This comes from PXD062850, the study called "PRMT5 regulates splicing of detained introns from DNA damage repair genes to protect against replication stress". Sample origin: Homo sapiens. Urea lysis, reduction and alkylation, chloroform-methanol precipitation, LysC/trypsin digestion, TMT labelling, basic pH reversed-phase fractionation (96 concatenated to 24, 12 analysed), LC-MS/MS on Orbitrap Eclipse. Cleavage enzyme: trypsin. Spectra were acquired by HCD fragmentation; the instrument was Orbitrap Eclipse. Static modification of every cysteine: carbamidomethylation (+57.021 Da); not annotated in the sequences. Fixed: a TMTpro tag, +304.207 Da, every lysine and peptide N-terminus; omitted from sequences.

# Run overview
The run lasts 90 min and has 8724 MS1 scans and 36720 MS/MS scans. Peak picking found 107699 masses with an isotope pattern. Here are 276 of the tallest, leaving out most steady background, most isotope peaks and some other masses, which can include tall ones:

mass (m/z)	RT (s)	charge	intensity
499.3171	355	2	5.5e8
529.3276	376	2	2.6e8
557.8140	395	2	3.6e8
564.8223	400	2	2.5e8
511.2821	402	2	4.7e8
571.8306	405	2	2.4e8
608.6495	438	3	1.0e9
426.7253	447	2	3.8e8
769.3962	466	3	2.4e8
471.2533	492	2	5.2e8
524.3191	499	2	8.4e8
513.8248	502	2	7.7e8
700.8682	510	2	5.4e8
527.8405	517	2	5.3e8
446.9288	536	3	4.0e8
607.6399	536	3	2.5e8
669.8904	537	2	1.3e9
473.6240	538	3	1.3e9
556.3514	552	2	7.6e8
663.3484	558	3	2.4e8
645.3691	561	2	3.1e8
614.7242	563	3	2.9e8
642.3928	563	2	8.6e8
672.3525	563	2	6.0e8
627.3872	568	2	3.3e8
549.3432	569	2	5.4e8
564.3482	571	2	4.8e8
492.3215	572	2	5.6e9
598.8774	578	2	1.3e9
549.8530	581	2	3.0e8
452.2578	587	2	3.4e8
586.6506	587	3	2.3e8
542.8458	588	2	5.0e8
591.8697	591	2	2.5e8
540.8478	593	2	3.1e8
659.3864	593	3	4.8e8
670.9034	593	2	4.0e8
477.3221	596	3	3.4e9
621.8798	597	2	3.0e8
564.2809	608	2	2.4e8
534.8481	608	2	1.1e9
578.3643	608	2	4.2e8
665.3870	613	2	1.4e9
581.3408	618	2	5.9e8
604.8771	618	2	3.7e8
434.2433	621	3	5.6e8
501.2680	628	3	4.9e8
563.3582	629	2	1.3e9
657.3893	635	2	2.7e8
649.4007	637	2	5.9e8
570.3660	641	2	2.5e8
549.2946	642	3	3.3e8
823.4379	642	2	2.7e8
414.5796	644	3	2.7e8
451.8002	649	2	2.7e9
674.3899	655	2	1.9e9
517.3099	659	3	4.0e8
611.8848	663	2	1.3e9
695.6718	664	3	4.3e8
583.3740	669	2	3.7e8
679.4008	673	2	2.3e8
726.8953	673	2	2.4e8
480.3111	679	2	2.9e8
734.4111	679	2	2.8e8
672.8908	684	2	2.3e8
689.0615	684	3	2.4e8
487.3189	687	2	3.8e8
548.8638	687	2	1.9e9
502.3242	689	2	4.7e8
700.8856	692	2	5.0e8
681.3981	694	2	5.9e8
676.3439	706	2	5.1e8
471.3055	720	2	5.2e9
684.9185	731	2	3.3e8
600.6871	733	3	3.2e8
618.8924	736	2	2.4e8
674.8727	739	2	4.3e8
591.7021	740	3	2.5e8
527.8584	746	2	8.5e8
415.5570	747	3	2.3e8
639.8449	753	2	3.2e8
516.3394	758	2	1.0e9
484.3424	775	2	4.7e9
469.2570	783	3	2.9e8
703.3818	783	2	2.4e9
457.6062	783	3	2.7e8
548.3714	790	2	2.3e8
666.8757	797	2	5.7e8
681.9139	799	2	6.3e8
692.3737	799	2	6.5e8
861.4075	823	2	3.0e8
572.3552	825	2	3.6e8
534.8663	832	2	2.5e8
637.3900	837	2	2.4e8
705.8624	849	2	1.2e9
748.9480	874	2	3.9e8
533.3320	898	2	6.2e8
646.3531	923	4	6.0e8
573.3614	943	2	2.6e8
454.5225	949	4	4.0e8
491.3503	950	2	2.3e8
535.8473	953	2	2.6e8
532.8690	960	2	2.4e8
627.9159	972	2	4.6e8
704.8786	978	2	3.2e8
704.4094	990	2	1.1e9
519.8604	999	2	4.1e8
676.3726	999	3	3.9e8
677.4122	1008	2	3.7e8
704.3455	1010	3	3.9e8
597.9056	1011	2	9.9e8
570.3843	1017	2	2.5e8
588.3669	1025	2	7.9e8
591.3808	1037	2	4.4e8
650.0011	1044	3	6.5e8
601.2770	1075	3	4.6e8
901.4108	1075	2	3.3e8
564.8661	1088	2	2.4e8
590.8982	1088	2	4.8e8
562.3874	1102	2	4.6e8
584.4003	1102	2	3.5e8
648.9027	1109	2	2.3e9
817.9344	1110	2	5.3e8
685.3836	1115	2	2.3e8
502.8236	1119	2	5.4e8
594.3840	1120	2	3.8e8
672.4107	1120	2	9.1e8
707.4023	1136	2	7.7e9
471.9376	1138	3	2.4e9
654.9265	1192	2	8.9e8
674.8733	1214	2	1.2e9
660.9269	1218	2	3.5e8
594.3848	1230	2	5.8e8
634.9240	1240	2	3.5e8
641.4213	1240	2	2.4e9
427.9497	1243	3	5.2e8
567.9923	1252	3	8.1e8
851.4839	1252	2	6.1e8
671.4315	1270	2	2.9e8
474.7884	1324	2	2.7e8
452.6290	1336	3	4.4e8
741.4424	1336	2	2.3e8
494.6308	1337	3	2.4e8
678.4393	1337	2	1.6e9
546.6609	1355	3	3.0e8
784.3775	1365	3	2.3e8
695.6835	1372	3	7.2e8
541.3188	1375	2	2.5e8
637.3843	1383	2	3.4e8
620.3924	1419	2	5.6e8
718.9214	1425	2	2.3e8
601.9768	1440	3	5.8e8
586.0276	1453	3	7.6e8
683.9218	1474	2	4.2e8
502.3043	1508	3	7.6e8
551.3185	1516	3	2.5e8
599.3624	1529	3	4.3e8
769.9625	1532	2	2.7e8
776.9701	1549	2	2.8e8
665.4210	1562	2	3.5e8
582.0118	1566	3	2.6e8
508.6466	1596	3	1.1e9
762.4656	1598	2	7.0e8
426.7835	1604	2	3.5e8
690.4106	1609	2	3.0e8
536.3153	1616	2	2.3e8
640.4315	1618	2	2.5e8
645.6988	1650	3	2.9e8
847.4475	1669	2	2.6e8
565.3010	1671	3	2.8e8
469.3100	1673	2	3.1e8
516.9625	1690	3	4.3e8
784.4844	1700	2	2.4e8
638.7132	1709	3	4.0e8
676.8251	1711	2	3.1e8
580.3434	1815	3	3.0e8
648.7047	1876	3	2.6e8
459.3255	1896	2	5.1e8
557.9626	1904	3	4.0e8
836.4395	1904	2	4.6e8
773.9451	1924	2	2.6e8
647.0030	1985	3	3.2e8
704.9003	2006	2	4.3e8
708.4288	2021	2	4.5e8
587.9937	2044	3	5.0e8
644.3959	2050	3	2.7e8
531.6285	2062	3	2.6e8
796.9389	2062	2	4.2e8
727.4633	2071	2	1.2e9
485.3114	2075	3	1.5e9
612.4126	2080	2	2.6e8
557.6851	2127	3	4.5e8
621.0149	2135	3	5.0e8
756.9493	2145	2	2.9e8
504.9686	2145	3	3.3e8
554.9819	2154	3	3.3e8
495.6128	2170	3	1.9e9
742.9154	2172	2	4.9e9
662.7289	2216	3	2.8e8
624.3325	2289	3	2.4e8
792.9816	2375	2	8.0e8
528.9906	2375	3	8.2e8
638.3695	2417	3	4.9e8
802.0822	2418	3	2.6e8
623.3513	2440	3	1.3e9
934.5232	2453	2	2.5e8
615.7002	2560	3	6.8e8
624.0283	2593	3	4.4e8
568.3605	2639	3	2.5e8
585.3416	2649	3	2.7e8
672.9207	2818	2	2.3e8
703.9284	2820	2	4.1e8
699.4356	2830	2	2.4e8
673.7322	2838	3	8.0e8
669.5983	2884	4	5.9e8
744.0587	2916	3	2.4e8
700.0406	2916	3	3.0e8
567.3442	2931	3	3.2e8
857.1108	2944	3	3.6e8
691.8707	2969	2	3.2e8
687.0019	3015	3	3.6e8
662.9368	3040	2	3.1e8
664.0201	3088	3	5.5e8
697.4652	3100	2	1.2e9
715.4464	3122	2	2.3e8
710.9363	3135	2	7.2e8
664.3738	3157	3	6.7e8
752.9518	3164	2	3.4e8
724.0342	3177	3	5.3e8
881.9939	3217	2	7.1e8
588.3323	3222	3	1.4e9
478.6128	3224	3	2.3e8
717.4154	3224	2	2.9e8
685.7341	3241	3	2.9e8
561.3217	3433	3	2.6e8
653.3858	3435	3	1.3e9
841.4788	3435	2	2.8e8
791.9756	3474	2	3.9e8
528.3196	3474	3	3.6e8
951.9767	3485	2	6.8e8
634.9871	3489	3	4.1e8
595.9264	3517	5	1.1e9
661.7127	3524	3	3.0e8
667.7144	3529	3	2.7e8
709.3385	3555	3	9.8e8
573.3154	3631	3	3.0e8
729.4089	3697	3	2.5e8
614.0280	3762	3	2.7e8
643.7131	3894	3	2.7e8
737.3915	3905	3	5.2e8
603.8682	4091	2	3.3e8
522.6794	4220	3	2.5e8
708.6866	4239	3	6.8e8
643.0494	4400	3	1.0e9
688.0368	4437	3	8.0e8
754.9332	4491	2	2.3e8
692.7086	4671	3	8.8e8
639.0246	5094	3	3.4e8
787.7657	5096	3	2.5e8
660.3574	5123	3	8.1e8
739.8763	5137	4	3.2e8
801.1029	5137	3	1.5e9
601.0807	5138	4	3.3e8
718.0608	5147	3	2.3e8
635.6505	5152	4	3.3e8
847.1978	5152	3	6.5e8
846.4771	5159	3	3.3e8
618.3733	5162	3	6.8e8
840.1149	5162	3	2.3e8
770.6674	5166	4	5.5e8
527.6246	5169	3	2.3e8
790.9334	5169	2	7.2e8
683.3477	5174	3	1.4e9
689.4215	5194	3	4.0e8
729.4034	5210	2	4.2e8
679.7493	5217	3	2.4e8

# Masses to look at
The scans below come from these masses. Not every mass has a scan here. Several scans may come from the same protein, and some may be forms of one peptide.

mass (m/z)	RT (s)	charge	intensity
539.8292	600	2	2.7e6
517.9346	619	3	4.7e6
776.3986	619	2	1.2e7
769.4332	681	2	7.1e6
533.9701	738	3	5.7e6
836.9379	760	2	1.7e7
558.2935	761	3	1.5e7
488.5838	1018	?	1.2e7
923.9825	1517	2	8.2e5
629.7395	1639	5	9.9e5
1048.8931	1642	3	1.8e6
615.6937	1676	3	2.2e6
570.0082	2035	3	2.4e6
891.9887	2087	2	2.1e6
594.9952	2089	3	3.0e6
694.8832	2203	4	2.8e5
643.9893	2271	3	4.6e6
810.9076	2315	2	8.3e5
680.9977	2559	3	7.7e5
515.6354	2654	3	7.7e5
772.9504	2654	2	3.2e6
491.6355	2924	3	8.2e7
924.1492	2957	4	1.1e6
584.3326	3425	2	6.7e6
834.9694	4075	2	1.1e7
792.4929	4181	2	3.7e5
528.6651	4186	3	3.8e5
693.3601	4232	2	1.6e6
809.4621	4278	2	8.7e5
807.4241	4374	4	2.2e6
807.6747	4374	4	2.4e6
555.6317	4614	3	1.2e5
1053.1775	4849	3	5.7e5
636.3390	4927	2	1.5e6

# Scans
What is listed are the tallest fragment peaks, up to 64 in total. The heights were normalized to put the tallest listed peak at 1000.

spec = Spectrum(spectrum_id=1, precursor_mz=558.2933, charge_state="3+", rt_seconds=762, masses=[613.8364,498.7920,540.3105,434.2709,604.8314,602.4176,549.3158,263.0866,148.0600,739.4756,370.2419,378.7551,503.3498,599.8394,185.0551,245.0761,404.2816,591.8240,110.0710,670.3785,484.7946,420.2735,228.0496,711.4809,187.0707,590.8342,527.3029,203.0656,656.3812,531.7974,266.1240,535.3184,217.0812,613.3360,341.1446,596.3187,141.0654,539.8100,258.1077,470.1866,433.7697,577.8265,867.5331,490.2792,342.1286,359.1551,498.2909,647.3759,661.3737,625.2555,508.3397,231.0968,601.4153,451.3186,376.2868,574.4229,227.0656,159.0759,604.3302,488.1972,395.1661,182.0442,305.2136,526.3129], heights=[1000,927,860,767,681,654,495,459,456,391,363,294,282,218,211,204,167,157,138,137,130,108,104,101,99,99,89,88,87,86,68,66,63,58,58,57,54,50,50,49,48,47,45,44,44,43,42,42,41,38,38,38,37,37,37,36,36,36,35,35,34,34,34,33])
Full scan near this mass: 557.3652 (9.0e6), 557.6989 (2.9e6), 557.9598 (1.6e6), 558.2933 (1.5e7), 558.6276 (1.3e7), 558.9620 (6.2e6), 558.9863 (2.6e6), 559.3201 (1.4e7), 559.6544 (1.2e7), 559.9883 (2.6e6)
Assigned peaks:
y1 +E: 148.06
y2 +D: 263.09
b1 +V: 404.28
b2 +V: 503.35
b3 +V: 602.42
b4 +H: 739.48
b4++: 370.24
b5 +Q: 867.53
b5++: 434.27
b6++ +E: 498.79
b7++ +T: 549.32
b8++ +E: 613.84
b9++ +I: 670.38
y2-H2O: 245.08
b6-NH3++: 490.28
b7-H2O++: 540.31
b8-H2O++: 604.83
b9-H2O++: 661.37
a1: 376.29
a3: 574.42
a4: 711.48
internal AD-CO: 159.08
internal AD: 187.07
internal ET: 231.10
internal QE: 258.11
internal HQ: 266.12
internal QET-H2O: 341.14
internal QET: 359.16
internal HQE: 395.17
internal QETE: 488.20
Imm-H: 110.07
cleaved tag: 305.21
Call: VVVHQETEIADE
Estimated probability: 0.99
Not ruled out: -
From: Protein 4.1 (EPB41, P11171)

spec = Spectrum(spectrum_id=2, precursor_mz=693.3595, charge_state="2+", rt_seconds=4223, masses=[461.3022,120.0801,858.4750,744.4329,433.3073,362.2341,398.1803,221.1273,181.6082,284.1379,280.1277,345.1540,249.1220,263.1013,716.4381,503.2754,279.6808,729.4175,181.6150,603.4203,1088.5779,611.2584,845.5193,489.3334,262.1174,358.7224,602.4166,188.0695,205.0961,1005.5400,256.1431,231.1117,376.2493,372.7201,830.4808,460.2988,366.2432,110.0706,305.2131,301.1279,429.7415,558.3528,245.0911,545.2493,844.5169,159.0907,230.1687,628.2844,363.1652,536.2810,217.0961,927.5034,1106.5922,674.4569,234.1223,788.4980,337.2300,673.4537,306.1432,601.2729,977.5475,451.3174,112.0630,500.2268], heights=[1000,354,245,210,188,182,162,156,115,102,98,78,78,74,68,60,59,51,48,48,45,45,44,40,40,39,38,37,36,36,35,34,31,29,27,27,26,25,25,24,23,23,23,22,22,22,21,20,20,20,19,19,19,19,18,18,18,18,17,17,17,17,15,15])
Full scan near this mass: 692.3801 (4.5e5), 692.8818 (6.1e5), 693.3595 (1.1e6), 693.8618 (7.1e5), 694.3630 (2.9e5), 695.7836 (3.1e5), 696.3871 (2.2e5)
Assigned peaks:
y2 +FN: 280.13
b1 +G: 362.23
b2 +V: 461.30
b3 +P: 558.35
b4 +W: 744.43
b5 +N: 858.48
b6 +F: 1005.54
b7 +T: 1106.59
y2-H2O: 262.12
y2-NH3: 263.10
y3-H2O: 363.17
b7-H2O: 1088.58
a2: 433.31
a4: 716.44
a5: 830.48
a6: 977.55
internal FT-CO: 221.13
internal FT-H2O: 231.11
internal FT: 249.12
internal PW-CO: 256.14
internal PW: 284.14
internal WN: 301.13
internal PWN: 398.18
internal PWNF: 545.25
Imm-F: 120.08
Imm-W: 159.09
cleaved tag: 305.21
Call: GVPWNFTFN
Estimated probability: 0.99
Not ruled out: -
From: Protein 4.1 (EPB41, P11171)

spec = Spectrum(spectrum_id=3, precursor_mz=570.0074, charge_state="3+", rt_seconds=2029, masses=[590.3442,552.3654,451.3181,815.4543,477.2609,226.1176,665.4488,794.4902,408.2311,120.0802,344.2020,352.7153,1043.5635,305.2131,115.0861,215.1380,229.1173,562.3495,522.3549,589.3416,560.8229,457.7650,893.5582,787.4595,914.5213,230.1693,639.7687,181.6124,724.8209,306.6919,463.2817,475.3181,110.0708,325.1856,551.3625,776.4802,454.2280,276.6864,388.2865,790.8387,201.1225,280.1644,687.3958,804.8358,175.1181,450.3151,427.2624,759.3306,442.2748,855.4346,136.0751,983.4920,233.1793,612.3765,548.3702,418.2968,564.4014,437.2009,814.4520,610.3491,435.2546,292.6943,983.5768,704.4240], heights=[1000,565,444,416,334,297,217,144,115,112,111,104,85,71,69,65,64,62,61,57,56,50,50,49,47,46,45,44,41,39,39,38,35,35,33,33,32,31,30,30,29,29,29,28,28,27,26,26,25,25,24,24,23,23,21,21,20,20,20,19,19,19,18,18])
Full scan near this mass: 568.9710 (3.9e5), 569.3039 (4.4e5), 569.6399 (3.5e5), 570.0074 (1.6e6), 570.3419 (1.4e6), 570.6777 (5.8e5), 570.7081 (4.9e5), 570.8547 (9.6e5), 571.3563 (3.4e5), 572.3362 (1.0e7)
Assigned peaks:
y1 +K: 451.32
y2 +T: 552.37
y2++: 276.69
y3 +I: 665.45
y4 +E: 794.49
y5 +V: 893.56
b2 +GD: 477.26
b3 +L: 590.34
b4 +P: 687.40
b5 +Q: 815.45
b6 +V: 914.52
b7 +E: 1043.56
y4-H2O: 776.48
a3: 562.35
a5: 787.46
internal DL-CO: 201.12
internal IT: 215.14
internal PQ: 226.12
internal DL: 229.12
internal PQV: 325.19
internal DLPQ: 454.23
cleaved tag: 305.21
Call: GDLPQVEITK
Estimated probability: 0.99
Not ruled out: -
From: Rho guanine nucleotide exchange factor 16 (ARHGEF16, Q5VV41)

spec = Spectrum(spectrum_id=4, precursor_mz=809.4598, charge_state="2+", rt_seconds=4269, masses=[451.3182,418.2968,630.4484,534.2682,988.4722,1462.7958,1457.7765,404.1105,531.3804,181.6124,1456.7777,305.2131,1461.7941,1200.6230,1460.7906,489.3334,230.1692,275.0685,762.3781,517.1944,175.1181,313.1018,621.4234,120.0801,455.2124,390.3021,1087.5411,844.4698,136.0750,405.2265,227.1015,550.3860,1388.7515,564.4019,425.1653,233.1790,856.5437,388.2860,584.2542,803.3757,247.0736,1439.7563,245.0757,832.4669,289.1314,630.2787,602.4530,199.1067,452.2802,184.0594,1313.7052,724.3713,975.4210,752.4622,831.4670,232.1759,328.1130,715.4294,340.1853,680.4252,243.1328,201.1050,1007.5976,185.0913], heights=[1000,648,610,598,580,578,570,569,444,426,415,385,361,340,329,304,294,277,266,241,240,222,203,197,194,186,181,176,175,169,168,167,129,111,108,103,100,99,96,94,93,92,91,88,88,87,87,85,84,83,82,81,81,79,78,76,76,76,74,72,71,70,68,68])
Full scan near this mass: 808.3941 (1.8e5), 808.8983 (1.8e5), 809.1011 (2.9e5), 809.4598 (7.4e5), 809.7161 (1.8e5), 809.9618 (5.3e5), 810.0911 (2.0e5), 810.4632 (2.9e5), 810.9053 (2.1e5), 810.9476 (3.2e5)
Assigned peaks:
y1 +R: 175.12
y3 +VM: 405.23
y4 +E: 534.27
y6 +ID: 762.38
y8 +PE: 988.47
y9 +V: 1087.54
y10 +L: 1200.62
b1 +L: 418.30
b2 +L: 531.38
b3 +V: 630.45
b5 +PE: 856.54
y2-NH3: 289.13
a1: 390.30
a3: 602.45
internal PEI: 340.19
internal PEID: 455.21
internal PEIDE: 584.25
cleaved tag: 305.21
Call: LLVPEIDEVMR
Estimated probability: 0.99
Not ruled out: -
From: Small subunit processome component 20 homolog (UTP20, O75691)

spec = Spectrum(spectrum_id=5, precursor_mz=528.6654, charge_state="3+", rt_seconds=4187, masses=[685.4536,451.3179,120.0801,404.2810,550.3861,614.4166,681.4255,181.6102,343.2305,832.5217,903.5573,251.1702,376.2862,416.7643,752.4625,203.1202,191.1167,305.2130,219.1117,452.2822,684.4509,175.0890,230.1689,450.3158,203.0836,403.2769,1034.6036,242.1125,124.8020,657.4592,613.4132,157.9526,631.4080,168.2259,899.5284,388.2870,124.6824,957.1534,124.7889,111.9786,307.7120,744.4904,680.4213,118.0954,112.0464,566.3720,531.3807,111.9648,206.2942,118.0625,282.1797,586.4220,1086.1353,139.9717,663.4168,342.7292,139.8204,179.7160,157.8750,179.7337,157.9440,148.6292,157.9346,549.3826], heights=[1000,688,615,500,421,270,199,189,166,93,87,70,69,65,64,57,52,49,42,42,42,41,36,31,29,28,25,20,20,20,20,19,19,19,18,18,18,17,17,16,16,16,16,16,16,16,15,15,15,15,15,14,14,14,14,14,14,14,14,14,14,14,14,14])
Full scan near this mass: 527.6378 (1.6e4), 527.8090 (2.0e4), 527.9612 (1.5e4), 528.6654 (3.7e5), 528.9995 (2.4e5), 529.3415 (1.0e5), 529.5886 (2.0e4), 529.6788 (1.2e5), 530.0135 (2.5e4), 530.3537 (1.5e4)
Assigned peaks:
y1 +K: 451.32
y2 +V: 550.39
y3 +M: 681.43
y4 +A: 752.46
y5 +F: 899.53
b1 +V: 404.28
b3 +PL: 614.42
b4 +A: 685.45
b5 +F: 832.52
b6 +A: 903.56
b7 +M: 1034.60
y3-H2O: 663.42
a1: 376.29
a3: 586.42
a4: 657.46
internal AM-CO: 175.09
internal AF-CO: 191.12
internal AM: 203.08
internal AF: 219.11
internal PLA: 282.18
Imm-F: 120.08
cleaved tag: 305.21
Call: VPLAFAMVK
Estimated probability: 0.99
Not ruled out: -
From: Small subunit processome component 20 homolog (UTP20, O75691)

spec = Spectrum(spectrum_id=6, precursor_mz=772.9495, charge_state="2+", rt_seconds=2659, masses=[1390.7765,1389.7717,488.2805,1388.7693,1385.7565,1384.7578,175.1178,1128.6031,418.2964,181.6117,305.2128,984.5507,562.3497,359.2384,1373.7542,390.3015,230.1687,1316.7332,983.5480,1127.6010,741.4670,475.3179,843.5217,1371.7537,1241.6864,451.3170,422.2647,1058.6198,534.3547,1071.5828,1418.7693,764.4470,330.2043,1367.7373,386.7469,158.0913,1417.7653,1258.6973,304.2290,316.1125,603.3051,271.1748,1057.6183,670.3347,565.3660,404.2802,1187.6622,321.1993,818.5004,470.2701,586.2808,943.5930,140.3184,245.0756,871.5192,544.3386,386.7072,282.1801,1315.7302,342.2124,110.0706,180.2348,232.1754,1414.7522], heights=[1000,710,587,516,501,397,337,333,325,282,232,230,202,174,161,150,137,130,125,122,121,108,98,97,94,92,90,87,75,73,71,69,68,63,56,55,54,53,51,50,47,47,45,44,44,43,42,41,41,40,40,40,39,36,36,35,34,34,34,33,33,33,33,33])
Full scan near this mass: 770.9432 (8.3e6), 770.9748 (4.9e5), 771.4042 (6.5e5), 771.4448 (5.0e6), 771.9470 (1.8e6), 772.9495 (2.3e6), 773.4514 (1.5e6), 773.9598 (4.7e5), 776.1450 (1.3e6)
Assigned peaks:
y1 +R: 175.12
y3 +AL: 359.24
y4 +E: 488.28
y5 +D: 603.31
y9: 983.55
y11 +GS: 1127.60
b1 +L: 418.30
b2 +G: 475.32
b3 +S: 562.35
b6 +PLA: 843.52
b8 +VD: 1057.62
y1-NH3: 158.09
y2-NH3: 271.17
y3-NH3: 342.21
y4-H2O: 470.27
y5-NH3: 586.28
b3-H2O: 544.34
a1: 390.30
a3: 534.35
internal PLA: 282.18
internal DEA: 316.11
cleaved tag: 305.21
Call: LGSPLAVDEALR
Estimated probability: 0.99
Not ruled out: -
From: [F-actin]-monooxygenase MICAL3 (MICAL3, Q7RTP6)

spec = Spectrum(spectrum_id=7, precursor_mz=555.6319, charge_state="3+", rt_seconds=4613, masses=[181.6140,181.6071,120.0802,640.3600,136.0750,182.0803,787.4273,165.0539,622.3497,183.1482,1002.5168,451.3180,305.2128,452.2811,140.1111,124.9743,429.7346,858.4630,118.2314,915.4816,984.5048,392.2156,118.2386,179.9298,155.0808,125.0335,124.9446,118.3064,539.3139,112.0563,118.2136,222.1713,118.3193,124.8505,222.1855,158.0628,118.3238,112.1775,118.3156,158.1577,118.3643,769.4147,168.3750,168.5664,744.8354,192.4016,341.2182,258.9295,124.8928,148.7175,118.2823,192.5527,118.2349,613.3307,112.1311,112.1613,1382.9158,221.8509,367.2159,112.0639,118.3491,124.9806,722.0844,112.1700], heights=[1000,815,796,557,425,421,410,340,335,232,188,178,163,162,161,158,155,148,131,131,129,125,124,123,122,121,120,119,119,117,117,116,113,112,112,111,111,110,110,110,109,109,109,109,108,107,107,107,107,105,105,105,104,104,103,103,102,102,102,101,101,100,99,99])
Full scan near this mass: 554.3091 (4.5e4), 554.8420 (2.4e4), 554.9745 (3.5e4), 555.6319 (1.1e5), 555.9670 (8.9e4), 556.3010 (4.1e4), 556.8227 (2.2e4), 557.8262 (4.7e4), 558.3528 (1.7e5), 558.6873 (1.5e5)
Assigned peaks:
y1 +Y: 182.08
y3 +PL: 392.22
b1 +F: 452.28
b2 +S: 539.31
b3 +T: 640.36
b4 +F: 787.43
b5 +A: 858.46
b6 +G: 915.48
b7 +S: 1002.52
b3-H2O: 622.35
b4-H2O: 769.41
b7-H2O: 984.50
Imm-F: 120.08
Imm-Y: 136.08
cleaved tag: 305.21
Call: FSTFAGSITGPLY
Estimated probability: 0.99
Not ruled out: -
From: Neurofilament medium polypeptide (NEFM, P07197)

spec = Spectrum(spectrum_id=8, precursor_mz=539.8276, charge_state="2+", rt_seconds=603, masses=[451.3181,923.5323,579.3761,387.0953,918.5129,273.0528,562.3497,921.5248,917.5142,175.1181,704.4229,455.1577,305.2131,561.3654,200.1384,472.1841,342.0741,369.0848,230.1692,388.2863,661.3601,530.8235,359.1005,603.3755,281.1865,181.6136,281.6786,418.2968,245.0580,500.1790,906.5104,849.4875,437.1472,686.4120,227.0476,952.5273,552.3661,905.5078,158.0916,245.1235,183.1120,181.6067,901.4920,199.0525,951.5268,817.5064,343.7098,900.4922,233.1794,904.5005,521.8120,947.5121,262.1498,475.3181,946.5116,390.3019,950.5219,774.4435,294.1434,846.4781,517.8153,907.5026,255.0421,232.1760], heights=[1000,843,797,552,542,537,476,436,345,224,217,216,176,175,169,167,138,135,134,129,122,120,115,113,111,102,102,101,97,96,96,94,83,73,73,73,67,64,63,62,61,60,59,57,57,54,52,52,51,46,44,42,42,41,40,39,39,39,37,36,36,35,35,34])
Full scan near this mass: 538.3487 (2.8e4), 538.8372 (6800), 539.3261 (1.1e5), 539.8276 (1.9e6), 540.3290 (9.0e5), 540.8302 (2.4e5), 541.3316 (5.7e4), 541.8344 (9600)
Assigned peaks:
y1 +R: 175.12
y2 +S: 262.15
y6: 661.36
b1 +L: 418.30
b2 +G: 475.32
b3 +Q: 603.38
b4 +T: 704.42
b5 +I: 817.51
y1-NH3: 158.09
y2-NH3: 245.12
b4-H2O: 686.41
a1: 390.30
precursor-H2O++: 530.82
cleaved tag: 305.21
Call: LGQTISR
Estimated probability: 0.90
Not ruled out: -
From: [F-actin]-monooxygenase MICAL3 (MICAL3, Q7RTP6)

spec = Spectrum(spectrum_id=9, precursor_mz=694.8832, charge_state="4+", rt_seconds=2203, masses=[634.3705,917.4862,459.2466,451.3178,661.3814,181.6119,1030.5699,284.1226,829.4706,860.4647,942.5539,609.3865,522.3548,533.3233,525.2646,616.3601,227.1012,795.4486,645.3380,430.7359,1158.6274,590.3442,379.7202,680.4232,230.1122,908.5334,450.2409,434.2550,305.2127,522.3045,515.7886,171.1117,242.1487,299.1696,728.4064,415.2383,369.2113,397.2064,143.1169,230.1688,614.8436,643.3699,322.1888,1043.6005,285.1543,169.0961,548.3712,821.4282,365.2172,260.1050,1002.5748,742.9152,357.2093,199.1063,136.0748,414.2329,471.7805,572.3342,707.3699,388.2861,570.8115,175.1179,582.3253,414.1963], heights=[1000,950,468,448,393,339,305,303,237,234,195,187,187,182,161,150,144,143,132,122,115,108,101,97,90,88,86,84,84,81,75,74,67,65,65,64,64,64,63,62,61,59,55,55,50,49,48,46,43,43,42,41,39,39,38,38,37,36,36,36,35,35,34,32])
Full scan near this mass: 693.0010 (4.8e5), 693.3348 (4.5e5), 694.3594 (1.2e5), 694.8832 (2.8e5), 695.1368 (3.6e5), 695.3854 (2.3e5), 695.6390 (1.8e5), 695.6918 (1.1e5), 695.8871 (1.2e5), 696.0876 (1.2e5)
Assigned peaks:
y1 +K: 451.32
y2 +A: 522.35
y3 +S: 609.39
y4 +A: 680.42
y5 +D: 795.45
y6 +L: 908.53
b3 +PTS: 590.34
b4 +A: 661.38
b6 +PA: 829.47
b7 +I: 942.55
b8 +T: 1043.60
b3-H2O: 572.33
b4-H2O: 643.37
internal ASA: 230.11
internal GQV: 285.15
internal QVA: 299.17
internal AITQ: 414.23
cleaved tag: 305.21
Call: PTSAPAITQGQVAEGGVLDASAK
Estimated probability: 0.90
Not ruled out: -
From: Protein 4.1 (EPB41, P11171)

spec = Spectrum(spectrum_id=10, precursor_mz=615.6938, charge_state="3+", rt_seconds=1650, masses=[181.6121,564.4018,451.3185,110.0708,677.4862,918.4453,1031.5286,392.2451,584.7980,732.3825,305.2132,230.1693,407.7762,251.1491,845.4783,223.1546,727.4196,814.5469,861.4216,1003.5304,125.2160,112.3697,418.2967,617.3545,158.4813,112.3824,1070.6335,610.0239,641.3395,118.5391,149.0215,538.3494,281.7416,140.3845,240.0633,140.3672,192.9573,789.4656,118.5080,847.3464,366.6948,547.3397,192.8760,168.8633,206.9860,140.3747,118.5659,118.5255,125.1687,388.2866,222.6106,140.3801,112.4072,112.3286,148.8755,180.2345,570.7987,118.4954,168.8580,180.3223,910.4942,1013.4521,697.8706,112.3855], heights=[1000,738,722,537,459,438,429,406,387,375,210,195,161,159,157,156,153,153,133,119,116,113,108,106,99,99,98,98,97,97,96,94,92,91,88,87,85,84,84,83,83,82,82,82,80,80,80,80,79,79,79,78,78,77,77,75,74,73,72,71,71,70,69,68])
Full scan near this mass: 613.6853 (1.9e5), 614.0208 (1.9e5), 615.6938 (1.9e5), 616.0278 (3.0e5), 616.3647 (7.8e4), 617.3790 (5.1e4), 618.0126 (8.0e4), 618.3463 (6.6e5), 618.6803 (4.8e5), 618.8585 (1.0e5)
Assigned peaks:
y1 +K: 451.32
y2 +L: 564.40
y3 +L: 677.49
y4 +H: 814.55
y4++: 407.78
y10++: 727.42
b1 +S: 392.25
b3 +PQ: 617.35
b4 +D: 732.38
b5 +E: 861.42
b6 +G: 918.45
b7 +L: 1031.53
b8++ +H: 584.80
b9++ +L: 641.34
a7: 1003.53
precursor-NH3+++: 610.02
internal LH-CO: 223.15
internal LH: 251.15
Imm-H: 110.07
cleaved tag: 305.21
Call: SPQDEGLHLLK
Estimated probability: 0.99
Not ruled out: -
From: [F-actin]-monooxygenase MICAL3 (MICAL3, Q7RTP6)

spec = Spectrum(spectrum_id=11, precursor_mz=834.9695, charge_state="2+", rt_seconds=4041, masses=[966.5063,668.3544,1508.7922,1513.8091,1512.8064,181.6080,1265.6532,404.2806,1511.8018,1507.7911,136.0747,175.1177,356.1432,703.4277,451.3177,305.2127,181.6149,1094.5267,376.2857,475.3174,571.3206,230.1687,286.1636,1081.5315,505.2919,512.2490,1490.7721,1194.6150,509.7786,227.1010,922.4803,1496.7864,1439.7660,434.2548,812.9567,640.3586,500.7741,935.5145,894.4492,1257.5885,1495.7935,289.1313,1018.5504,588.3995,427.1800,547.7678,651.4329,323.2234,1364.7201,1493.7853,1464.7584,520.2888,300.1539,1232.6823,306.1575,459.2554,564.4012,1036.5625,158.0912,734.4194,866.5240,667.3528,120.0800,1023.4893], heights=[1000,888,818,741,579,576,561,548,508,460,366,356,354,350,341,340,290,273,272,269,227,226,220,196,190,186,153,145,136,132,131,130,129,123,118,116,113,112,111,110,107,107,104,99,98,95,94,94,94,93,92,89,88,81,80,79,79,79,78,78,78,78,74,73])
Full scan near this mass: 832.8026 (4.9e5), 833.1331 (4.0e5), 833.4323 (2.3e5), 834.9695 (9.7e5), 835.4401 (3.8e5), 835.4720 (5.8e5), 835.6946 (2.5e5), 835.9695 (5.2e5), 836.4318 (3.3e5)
Assigned peaks:
y1 +R: 175.12
y2 +M: 306.16
y4 +TI: 520.29
y6 +TL: 734.42
y8 +MT: 966.51
y9 +D: 1081.53
y10 +L: 1194.62
y11 +A: 1265.65
b1 +V: 404.28
b2 +A: 475.32
b3 +L: 588.40
b4 +D: 703.43
b6 +MT: 935.51
b7 +T: 1036.56
y1-NH3: 158.09
y2-NH3: 289.13
b7-H2O: 1018.55
b9-H2O: 1232.68
a1: 376.29
internal ALD: 300.15
cleaved tag: 305.21
Call: VALDMTTLTIMR
Estimated probability: 0.99
Not ruled out: -
From: 26S proteasome regulatory subunit 10B (PSMC6, P62333)

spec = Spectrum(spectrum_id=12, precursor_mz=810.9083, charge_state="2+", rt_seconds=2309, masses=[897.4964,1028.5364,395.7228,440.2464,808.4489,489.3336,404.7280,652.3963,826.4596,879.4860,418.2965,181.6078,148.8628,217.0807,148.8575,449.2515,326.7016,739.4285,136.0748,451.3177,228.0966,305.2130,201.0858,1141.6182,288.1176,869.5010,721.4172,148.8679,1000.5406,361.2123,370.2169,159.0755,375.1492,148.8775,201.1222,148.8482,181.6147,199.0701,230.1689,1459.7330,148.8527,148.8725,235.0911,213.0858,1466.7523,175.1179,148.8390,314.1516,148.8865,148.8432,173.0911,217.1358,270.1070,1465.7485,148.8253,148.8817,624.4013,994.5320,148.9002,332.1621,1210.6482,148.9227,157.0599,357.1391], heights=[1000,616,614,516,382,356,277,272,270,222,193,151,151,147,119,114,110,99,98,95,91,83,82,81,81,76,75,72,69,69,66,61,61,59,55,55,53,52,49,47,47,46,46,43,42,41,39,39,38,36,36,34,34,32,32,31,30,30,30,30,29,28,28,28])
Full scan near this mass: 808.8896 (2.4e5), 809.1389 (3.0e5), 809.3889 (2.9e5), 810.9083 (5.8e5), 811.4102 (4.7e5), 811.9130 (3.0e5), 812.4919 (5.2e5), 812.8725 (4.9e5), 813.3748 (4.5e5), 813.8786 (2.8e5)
Assigned peaks:
y2 +ES: 235.09
b1 +L: 418.30
b2 +A: 489.33
b3 +Y: 652.40
b4 +S: 739.43
b5 +S: 826.46
b6 +A: 897.50
b7 +M: 1028.54
b8 +L: 1141.62
y2-H2O: 217.08
y3-H2O: 288.12
y4-H2O: 375.15
b4-H2O: 721.42
b5-H2O: 808.45
b6-H2O: 879.49
b9-H2O: 1210.65
a3: 624.40
a6: 869.50
a7: 1000.54
internal SA: 159.08
internal AE-CO: 173.09
internal AE: 201.09
internal LS: 201.12
internal MLS-H2O: 314.15
internal MLS: 332.16
Imm-Y: 136.07
cleaved tag: 305.21
Call: LAYSSAMLSSAES
Estimated probability: 0.99
Not ruled out: -
From: Neurofilament medium polypeptide (NEFM, P07197)

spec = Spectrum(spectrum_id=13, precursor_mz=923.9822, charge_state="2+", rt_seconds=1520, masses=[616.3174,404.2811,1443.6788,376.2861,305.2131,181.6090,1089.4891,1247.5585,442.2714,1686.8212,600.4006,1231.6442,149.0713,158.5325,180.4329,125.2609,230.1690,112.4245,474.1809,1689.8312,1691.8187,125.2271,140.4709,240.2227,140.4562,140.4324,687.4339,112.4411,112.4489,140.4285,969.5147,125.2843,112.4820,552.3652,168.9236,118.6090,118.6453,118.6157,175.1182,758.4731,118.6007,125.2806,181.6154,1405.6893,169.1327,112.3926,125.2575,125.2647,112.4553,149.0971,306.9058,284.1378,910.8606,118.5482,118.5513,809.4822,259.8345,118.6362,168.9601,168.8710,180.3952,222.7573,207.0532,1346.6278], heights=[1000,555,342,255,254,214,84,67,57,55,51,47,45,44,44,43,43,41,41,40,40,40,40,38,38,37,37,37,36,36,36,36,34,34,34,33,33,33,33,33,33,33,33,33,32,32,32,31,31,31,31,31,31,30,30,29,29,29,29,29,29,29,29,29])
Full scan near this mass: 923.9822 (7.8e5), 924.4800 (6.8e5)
Assigned peaks:
y1 +R: 175.12
y5: 616.32
y10: 1089.49
y12 +SA: 1247.56
y13 +V: 1346.63
y14 +P: 1443.68
b1 +V: 404.28
b3 +PV: 600.40
b4 +S: 687.43
b5 +A: 758.47
b10: 1231.64
a1: 376.29
internal PW: 284.14
internal PSSSD: 474.18
cleaved tag: 305.21
Call: VPVSAPSSSDPWTGR
Estimated probability: 0.99
Not ruled out: -
From: E3 ubiquitin-protein ligase CBL (CBL, P22681)

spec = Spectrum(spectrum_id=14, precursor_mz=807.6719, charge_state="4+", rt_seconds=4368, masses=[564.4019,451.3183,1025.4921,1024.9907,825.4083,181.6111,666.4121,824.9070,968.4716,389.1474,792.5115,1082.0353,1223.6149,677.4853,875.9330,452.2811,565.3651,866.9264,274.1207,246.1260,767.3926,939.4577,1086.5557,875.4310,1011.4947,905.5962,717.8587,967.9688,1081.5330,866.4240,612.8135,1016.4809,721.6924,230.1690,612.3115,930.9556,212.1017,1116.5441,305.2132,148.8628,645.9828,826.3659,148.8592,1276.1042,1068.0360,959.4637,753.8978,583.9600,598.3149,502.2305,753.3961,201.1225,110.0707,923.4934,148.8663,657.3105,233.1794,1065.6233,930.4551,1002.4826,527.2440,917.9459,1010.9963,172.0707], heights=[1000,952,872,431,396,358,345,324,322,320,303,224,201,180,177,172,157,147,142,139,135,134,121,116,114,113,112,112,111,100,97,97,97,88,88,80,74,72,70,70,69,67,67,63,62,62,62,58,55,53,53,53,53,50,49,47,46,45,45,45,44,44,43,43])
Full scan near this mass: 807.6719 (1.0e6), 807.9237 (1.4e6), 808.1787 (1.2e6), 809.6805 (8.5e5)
Assigned peaks:
y1 +K: 451.32
y2 +L: 564.40
y3 +I: 677.49
y4 +D: 792.51
y5 +L: 905.60
y6 +C: 1065.62
b1 +F: 452.28
b2 +L: 565.37
b3 +T: 666.41
b5 +PC: 923.49
b6 +Y: 1086.56
b7 +H: 1223.61
b7++: 612.31
b9++ +PN: 717.86
b10++ +V: 767.39
b11++ +D: 824.91
b12++ +T: 875.43
b13++ +Q: 939.46
b14++ +G: 967.97
b15++ +N(deam): 1025.49
b19++: 1276.10
b12-H2O++: 866.42
b13-H2O++: 930.46
b14-NH3++: 959.46
b15-H2O++: 1016.48
internal PN: 212.10
internal IC-CO: 246.13
internal IC: 274.12
internal N(deam)IC: 389.15
internal N(deam)ICL: 502.23
internal PNVDT: 527.24
Imm-H: 110.07
cleaved tag: 305.21
b7++ 13C: 612.81
b11++ 13C: 825.41
b12-H2O++ 13C: 866.93
b12++ 13C: 875.93
b13-H2O++ 13C: 930.96
Call: FLTPCYHPNVDTQGN(deam)ICLDILK
Estimated probability: 0.75
Not ruled out: FLTPCYHPNVDTQGNICLDILK picked at isotope +1 [0.15]
Deamidation and a 13C precursor both add about 1 Da.
From: Ubiquitin-conjugating enzyme E2 C (UBE2C, O00762)

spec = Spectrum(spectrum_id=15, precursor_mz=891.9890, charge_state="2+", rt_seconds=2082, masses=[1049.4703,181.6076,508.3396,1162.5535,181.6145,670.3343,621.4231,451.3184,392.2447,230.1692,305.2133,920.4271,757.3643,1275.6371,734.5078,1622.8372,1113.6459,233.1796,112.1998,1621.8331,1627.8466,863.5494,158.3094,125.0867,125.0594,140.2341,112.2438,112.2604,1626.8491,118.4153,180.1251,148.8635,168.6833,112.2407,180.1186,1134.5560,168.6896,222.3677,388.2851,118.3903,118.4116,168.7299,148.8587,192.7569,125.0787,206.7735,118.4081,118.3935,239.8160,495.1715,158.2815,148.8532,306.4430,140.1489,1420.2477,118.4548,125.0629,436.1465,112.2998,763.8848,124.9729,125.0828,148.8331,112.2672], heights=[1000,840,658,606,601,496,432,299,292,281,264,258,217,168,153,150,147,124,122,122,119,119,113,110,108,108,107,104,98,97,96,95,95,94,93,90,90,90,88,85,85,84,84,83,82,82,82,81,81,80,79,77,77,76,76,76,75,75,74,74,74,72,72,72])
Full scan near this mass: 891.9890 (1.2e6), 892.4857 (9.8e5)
Assigned peaks:
y1 +K: 451.32
y2 +G: 508.34
y3 +L: 621.42
y4 +I: 734.51
y5 +E: 863.55
y7 +SY: 1113.65
b1 +S: 392.24
b3 +YD: 670.33
b4 +S: 757.36
b5 +Y: 920.43
b6 +E: 1049.47
b7 +I: 1162.55
b8 +L: 1275.64
a7: 1134.56
internal DSYE: 495.17
cleaved tag: 305.21
Call: SYDSYEILGK
Estimated probability: 0.99
Not ruled out: -
From: Small subunit processome component 20 homolog (UTP20, O75691)

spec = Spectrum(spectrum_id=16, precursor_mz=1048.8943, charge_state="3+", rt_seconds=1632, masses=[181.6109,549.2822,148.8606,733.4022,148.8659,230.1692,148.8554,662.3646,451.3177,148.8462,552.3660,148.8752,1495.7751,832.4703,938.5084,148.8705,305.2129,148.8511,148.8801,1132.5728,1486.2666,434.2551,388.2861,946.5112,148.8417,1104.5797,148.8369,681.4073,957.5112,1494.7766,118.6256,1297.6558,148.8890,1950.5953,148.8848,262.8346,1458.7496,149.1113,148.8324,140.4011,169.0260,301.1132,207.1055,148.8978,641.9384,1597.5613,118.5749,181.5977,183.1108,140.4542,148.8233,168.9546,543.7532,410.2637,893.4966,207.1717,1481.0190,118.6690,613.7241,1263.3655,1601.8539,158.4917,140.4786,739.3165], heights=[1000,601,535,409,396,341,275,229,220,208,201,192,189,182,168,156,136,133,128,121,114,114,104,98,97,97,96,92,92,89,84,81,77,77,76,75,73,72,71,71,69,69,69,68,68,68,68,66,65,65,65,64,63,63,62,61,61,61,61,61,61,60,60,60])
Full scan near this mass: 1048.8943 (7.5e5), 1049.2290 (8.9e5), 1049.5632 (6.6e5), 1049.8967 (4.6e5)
Assigned peaks:
y1 +K: 451.32
y2 +T: 552.37
y3 +E: 681.41
y5 +EQ: 938.51
y11++: 957.51
b1 +E: 434.26
b2 +D: 549.28
b3 +I: 662.36
b4 +A: 733.40
b5 +V: 832.47
b6 +N: 946.51
b8 +GE: 1132.57
a8: 1104.58
internal NGE: 301.11
cleaved tag: 305.21
Call: EDIAVNGEVEGKEEVEQETK
Estimated probability: 0.99
Not ruled out: -
From: Neurofilament medium polypeptide (NEFM, P07197)

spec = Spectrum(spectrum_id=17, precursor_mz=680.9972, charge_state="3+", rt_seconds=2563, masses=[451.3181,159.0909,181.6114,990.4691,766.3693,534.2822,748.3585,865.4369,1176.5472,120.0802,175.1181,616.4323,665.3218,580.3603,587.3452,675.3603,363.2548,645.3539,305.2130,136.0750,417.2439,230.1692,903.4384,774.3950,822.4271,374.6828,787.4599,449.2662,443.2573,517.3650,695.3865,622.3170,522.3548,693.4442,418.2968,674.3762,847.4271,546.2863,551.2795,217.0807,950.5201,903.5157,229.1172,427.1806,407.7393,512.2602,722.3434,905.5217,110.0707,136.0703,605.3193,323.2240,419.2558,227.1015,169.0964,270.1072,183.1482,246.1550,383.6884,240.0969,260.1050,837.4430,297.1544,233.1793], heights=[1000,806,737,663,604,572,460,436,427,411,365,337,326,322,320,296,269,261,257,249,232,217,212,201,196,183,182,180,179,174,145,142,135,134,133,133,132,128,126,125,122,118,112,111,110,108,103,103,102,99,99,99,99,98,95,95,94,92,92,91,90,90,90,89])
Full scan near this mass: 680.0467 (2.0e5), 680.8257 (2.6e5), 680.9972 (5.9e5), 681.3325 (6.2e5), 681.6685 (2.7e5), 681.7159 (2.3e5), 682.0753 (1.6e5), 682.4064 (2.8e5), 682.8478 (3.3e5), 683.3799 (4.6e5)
Assigned peaks:
y1 +R: 175.12
y3 +IE: 417.24
y4 +E: 546.29
y5 +V: 645.35
y6 +E: 774.40
y7 +E: 903.44
y8 +S: 990.47
y9 +W: 1176.55
b1 +N: 419.26
b2 +D: 534.28
b3 +M: 665.32
b4 +T: 766.37
b5 +V: 865.44
b4-H2O: 748.36
b5-H2O: 847.43
a5: 837.44
internal SE: 217.08
internal EV: 229.12
Imm-W: 159.09
cleaved tag: 305.21
Call: NDMTVWSEEVEIER
Estimated probability: 0.99
Not ruled out: -
From: Cobalamin trafficking protein CblD (MMADHC, Q9H3L0)

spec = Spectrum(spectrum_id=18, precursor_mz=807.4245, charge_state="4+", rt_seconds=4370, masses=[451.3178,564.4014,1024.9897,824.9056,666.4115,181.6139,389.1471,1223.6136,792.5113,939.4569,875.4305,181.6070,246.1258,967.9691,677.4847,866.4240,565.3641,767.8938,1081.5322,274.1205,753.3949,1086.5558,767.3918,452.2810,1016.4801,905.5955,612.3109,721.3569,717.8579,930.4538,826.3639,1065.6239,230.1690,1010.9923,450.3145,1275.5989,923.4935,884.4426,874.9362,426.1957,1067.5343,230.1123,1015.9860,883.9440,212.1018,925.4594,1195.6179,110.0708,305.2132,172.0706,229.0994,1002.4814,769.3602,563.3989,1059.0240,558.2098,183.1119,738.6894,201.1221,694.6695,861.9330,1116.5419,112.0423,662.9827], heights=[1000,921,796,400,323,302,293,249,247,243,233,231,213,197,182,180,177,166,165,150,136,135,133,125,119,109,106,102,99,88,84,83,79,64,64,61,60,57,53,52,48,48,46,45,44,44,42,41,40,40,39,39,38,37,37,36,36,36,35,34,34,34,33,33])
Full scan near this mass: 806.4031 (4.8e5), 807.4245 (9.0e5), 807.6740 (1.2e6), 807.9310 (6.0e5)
Assigned peaks:
y1 +K: 451.32
y2 +L: 564.40
y3 +I: 677.48
y4 +D: 792.51
y5 +L: 905.60
y6 +C: 1065.62
b1 +F: 452.28
b2 +L: 565.36
b3 +T: 666.41
b5 +PC: 923.49
b6 +Y: 1086.56
b7 +H: 1223.61
b7++: 612.31
b9++ +PN: 717.86
b10++ +V: 767.39
b11++ +D: 824.91
b12++ +T: 875.43
b13++ +Q: 939.46
b14++ +G: 967.97
b15++ +N: 1024.99
b16++ +I: 1081.53
b19++ +CLD: 1275.60
b12-H2O++: 866.42
b13-H2O++: 930.45
b15-H2O++: 1015.99
b15-NH3++: 1016.48
a7: 1195.62
internal GN: 172.07
internal PN: 212.10
internal TQ: 230.11
internal IC-CO: 246.13
internal IC: 274.12
internal CLD: 389.15
internal PNVD: 426.20
internal PCYH: 558.21
Imm-H: 110.07
cleaved tag: 305.21
b10++ 13C: 767.89
Call: FLTPCYHPNVDTQGNICLDILK
Estimated probability: 0.99
Not ruled out: -
From: Ubiquitin-conjugating enzyme E2 C (UBE2C, O00762)

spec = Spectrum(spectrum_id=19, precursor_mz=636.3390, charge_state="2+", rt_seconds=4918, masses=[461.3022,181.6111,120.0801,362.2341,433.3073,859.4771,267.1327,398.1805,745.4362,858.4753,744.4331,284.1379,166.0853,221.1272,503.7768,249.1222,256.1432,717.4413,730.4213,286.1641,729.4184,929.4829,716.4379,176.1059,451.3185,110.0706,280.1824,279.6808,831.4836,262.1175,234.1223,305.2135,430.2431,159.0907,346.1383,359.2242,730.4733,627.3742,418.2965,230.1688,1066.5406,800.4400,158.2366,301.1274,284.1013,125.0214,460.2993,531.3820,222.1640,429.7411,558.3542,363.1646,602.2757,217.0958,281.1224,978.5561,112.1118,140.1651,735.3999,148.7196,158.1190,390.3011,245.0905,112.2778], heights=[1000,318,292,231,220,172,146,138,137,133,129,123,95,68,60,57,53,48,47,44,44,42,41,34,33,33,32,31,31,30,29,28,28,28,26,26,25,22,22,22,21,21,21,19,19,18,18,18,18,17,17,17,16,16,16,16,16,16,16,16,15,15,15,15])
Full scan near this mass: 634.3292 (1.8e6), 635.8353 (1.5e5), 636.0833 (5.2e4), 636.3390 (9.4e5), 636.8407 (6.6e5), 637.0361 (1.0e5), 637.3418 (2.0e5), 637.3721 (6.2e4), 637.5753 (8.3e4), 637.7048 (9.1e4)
Compared with scan 2, this peptide measures about 114.04 Da lighter. Shared peaks include that scan's b1, b2, b3, b4 and b5. Moved by the same mass: scan 2's y2 to 166.09 (y1 here).
Assigned peaks:
y1 +F: 166.09
y2 +T: 267.13
b1 +G: 362.23
b2 +V: 461.30
b3 +P: 558.35
b4 +W: 744.43
b5 +N: 858.48
y2-H2O: 249.12
a2: 433.31
a4: 716.44
internal NF-CO: 234.12
internal PW-CO: 256.14
internal NF: 262.12
internal PW: 284.14
internal WN: 301.13
internal NFT: 363.16
internal PWN: 398.18
Imm-F: 120.08
Imm-W: 159.09
cleaved tag: 305.21
Call: GVPWNFTF
Estimated probability: 0.99
Not ruled out: -
From: Protein 4.1 (EPB41, P11171)

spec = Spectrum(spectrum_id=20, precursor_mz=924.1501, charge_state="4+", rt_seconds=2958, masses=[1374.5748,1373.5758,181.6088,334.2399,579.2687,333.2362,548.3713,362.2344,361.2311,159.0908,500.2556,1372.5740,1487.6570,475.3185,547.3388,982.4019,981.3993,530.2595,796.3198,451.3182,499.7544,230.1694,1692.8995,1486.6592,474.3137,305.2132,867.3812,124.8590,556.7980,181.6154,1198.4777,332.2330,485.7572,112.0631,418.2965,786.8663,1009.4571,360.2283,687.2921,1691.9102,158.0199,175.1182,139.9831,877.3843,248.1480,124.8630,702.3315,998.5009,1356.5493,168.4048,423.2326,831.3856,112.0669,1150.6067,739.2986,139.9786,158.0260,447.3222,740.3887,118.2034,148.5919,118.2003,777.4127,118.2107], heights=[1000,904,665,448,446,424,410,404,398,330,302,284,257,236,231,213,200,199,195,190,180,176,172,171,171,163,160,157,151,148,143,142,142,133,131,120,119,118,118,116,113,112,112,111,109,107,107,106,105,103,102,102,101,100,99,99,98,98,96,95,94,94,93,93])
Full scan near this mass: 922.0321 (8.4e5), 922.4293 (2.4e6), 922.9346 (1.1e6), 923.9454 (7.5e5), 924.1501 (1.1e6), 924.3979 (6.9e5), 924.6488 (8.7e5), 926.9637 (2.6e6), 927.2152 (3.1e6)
Assigned peaks:
y1 +R: 175.12
y4 +PFC: 579.27
y5 +C: 739.30
y6 +G: 796.32
y8 +GQ: 981.40
b1 +I: 418.30
b2 +E: 547.34
b6: 998.50
b6++: 499.75
b11-H2O++: 786.87
Imm-W: 159.09
cleaved tag: 305.21
b6++ 13C: 500.26
y8 13C: 982.40
Call: IEPCGHLMCTSCLTSWQESEGQGCPFCR picked at isotope +2
Estimated probability: 0.90
Not ruled out: -
From: E3 ubiquitin-protein ligase CBL (CBL, P22681)

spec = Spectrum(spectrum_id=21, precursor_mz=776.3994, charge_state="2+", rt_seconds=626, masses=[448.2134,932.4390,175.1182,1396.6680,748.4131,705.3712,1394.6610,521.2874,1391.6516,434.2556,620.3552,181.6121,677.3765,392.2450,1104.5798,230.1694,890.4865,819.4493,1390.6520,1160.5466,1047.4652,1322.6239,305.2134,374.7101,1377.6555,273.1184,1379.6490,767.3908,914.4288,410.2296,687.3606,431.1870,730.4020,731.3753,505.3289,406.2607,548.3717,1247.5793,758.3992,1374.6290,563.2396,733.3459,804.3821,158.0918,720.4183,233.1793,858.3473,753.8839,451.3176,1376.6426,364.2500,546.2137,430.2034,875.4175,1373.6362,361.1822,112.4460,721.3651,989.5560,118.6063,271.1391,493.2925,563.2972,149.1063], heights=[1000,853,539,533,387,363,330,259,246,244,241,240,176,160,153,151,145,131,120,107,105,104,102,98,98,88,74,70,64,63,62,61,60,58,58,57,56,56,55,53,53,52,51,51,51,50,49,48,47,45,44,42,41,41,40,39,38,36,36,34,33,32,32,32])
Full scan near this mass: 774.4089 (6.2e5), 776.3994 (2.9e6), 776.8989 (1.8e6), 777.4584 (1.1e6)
Assigned peaks:
y1 +R: 175.12
y3 +AD: 361.18
y4 +S: 448.21
y5 +D: 563.24
y7 +AV: 733.35
y8 +A: 804.38
y9 +A: 875.42
y10 +G: 932.44
y11 +D: 1047.47
y12 +L: 1160.55
b1 +S: 392.25
b2 +L: 505.33
b3 +D: 620.36
b4 +G: 677.38
b5 +A: 748.41
b6 +A: 819.45
b7 +A: 890.49
b8 +V: 989.56
b9 +D: 1104.58
y1-NH3: 158.09
y2-NH3: 273.12
y4-H2O: 430.20
y4-NH3: 431.19
y5-NH3: 546.21
y10-H2O: 914.43
b5-H2O: 730.40
a1: 364.25
a5: 720.42
precursor-H2O++: 767.39
internal GAAA: 271.14
cleaved tag: 305.21
Call: SLDGAAAVDSADR
Estimated probability: 0.99
Not ruled out: -
From: Protein 4.1 (EPB41, P11171)

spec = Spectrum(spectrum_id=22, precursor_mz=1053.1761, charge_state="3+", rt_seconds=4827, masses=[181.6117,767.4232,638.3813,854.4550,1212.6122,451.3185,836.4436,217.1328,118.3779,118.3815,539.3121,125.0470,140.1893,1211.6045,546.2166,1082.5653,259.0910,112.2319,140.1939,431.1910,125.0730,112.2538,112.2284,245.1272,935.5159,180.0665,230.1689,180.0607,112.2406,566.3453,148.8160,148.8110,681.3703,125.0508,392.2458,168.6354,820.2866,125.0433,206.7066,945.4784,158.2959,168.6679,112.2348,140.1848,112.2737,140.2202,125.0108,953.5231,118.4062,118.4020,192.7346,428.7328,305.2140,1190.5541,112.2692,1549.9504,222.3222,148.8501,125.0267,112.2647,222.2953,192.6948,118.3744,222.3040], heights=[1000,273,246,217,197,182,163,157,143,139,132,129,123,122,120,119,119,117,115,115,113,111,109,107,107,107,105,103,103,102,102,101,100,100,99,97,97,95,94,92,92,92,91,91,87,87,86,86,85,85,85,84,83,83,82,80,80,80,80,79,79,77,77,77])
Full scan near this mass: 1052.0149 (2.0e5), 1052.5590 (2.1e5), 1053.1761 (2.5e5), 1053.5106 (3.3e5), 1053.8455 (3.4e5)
Assigned peaks:
y1 +K: 451.32
y2 +D: 566.35
y3 +D: 681.37
y5 +TY: 945.48
b1 +S: 392.25
b2 +F: 539.31
b3 +V: 638.38
b4 +E: 767.42
b5 +S: 854.46
b6 +V: 953.52
b7 +E: 1082.57
b8 +E: 1211.60
b5-H2O: 836.44
b6-H2O: 935.52
internal PFAD: 431.19
internal PFADD: 546.22
cleaved tag: 305.21
Call: SFVESVEEIPFADDVEDTYDDK
Estimated probability: 0.99
Not ruled out: -
From: [F-actin]-monooxygenase MICAL3 (MICAL3, Q7RTP6)

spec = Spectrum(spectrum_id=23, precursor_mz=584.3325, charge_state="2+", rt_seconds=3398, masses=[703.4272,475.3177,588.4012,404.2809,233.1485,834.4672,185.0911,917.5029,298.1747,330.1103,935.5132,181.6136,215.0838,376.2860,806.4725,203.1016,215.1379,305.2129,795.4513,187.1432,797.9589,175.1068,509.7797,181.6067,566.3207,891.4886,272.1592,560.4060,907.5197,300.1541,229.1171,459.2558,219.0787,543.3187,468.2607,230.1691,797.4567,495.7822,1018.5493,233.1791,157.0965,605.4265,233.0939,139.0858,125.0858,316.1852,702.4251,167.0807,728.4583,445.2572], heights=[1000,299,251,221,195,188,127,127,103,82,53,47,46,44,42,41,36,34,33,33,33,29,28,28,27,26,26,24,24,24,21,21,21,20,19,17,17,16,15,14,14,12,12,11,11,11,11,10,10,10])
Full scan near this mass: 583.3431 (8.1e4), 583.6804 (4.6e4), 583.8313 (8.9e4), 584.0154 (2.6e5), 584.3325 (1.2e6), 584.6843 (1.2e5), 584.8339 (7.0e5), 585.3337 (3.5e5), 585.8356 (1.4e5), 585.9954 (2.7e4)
Against scan 11, the neutral mass is about 501.27 Da lighter. The peaks in common include scan 11's b1, b2, b3, b4 and b6. Moved by the same mass: scan 11's y6 to 233.15 (y2 here).
Assigned peaks:
y2 +TL: 233.15
b1 +V: 404.28
b2 +A: 475.32
b3 +L: 588.40
b4 +D: 703.43
b5 +M: 834.47
b6 +T: 935.51
y2-H2O: 215.14
y3-H2O: 316.19
b6-H2O: 917.50
b7-H2O: 1018.55
a1: 376.29
a3: 560.41
a5: 806.47
a6: 907.52
internal TT-CO: 175.11
internal TT-H2O: 185.09
internal TT: 203.10
internal MT-H2O: 215.08
internal LD: 229.12
internal MT: 233.09
internal ALD: 300.15
cleaved tag: 305.21
Call: VALDMTTL
Estimated probability: 0.99
Not ruled out: -
From: 26S proteasome regulatory subunit 10B (PSMC6, P62333)

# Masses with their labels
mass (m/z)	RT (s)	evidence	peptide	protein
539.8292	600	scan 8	LGQTISR	MICAL3
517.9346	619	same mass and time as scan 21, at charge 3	SLDGAAAVDSADR	EPB41
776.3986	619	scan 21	SLDGAAAVDSADR	EPB41
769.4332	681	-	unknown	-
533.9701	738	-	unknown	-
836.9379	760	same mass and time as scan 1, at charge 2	VVVHQETEIADE	EPB41
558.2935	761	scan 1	VVVHQETEIADE	EPB41
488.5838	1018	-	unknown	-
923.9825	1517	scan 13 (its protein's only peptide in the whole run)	VPVSAPSSSDPWTGR	CBL (rests on one peptide)
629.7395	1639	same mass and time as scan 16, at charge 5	EDIAVNGEVEGKEEVEQETK	NEFM
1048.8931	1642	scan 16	EDIAVNGEVEGKEEVEQETK	NEFM
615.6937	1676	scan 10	SPQDEGLHLLK	MICAL3
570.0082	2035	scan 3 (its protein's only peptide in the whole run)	GDLPQVEITK	ARHGEF16 (rests on one peptide)
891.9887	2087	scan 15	SYDSYEILGK	UTP20
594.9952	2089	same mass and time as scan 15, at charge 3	SYDSYEILGK	UTP20
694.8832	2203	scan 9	PTSAPAITQGQVAEGGVLDASAK	EPB41
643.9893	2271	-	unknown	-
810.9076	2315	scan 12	LAYSSAMLSSAES	NEFM
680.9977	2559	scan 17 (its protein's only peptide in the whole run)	NDMTVWSEEVEIER	MMADHC (rests on one peptide)
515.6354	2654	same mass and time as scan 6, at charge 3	LGSPLAVDEALR	MICAL3
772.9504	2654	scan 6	LGSPLAVDEALR	MICAL3
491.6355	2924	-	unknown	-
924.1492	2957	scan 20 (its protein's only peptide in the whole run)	IEPCGHLMCTSCLTSWQESEGQGCPFCR picked at isotope +2	CBL (rests on one peptide)
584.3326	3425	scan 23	VALDMTTL	PSMC6
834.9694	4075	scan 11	VALDMTTLTIMR	PSMC6
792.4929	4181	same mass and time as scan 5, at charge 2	VPLAFAMVK	UTP20
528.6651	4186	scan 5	VPLAFAMVK	UTP20
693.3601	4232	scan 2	GVPWNFTFN	EPB41
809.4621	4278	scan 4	LLVPEIDEVMR	UTP20
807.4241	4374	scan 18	FLTPCYHPNVDTQGNICLDILK	UBE2C
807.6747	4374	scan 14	FLTPCYHPNVDTQGN(deam)ICLDILK (uncertain)	UBE2C
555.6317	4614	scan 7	FSTFAGSITGPLY	NEFM
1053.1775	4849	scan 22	SFVESVEEIPFADDVEDTYDDK	MICAL3
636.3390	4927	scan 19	GVPWNFTF	EPB41

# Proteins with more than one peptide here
- Scans 1, 2, 9, 19 and 21: 5 peptides of Protein 4.1 (EPB41, P11171). These scans cover residues 277-285, 542-554, 558-580 and 853-864 of its 864 residues.
- Scans 4, 5 and 15: 3 peptides of Small subunit processome component 20 homolog (UTP20, O75691). These scans cover residues 1821-1829, 1961-1970 and 2236-2246 of its 2785 residues.
- Scans 6, 8, 10 and 22: 4 peptides of [F-actin]-monooxygenase MICAL3 (MICAL3, Q7RTP6). These scans cover residues 657-663, 1308-1319, 1371-1381 and 1512-1533 of its 2002 residues.
- Scans 7, 12 and 16: 3 peptides of Neurofilament medium polypeptide (NEFM, P07197). These scans cover residues 61-73, 412-424 and 798-817 of its 916 residues.
- Scans 11 and 23: 2 peptides of 26S proteasome regulatory subunit 10B (PSMC6, P62333). These scans cover residues 98-109 of its 389 residues.
- Scans 13 and 20: 2 peptides of E3 ubiquitin-protein ligase CBL (CBL, P22681). These scans cover residues 393-420 and 598-612 of its 906 residues.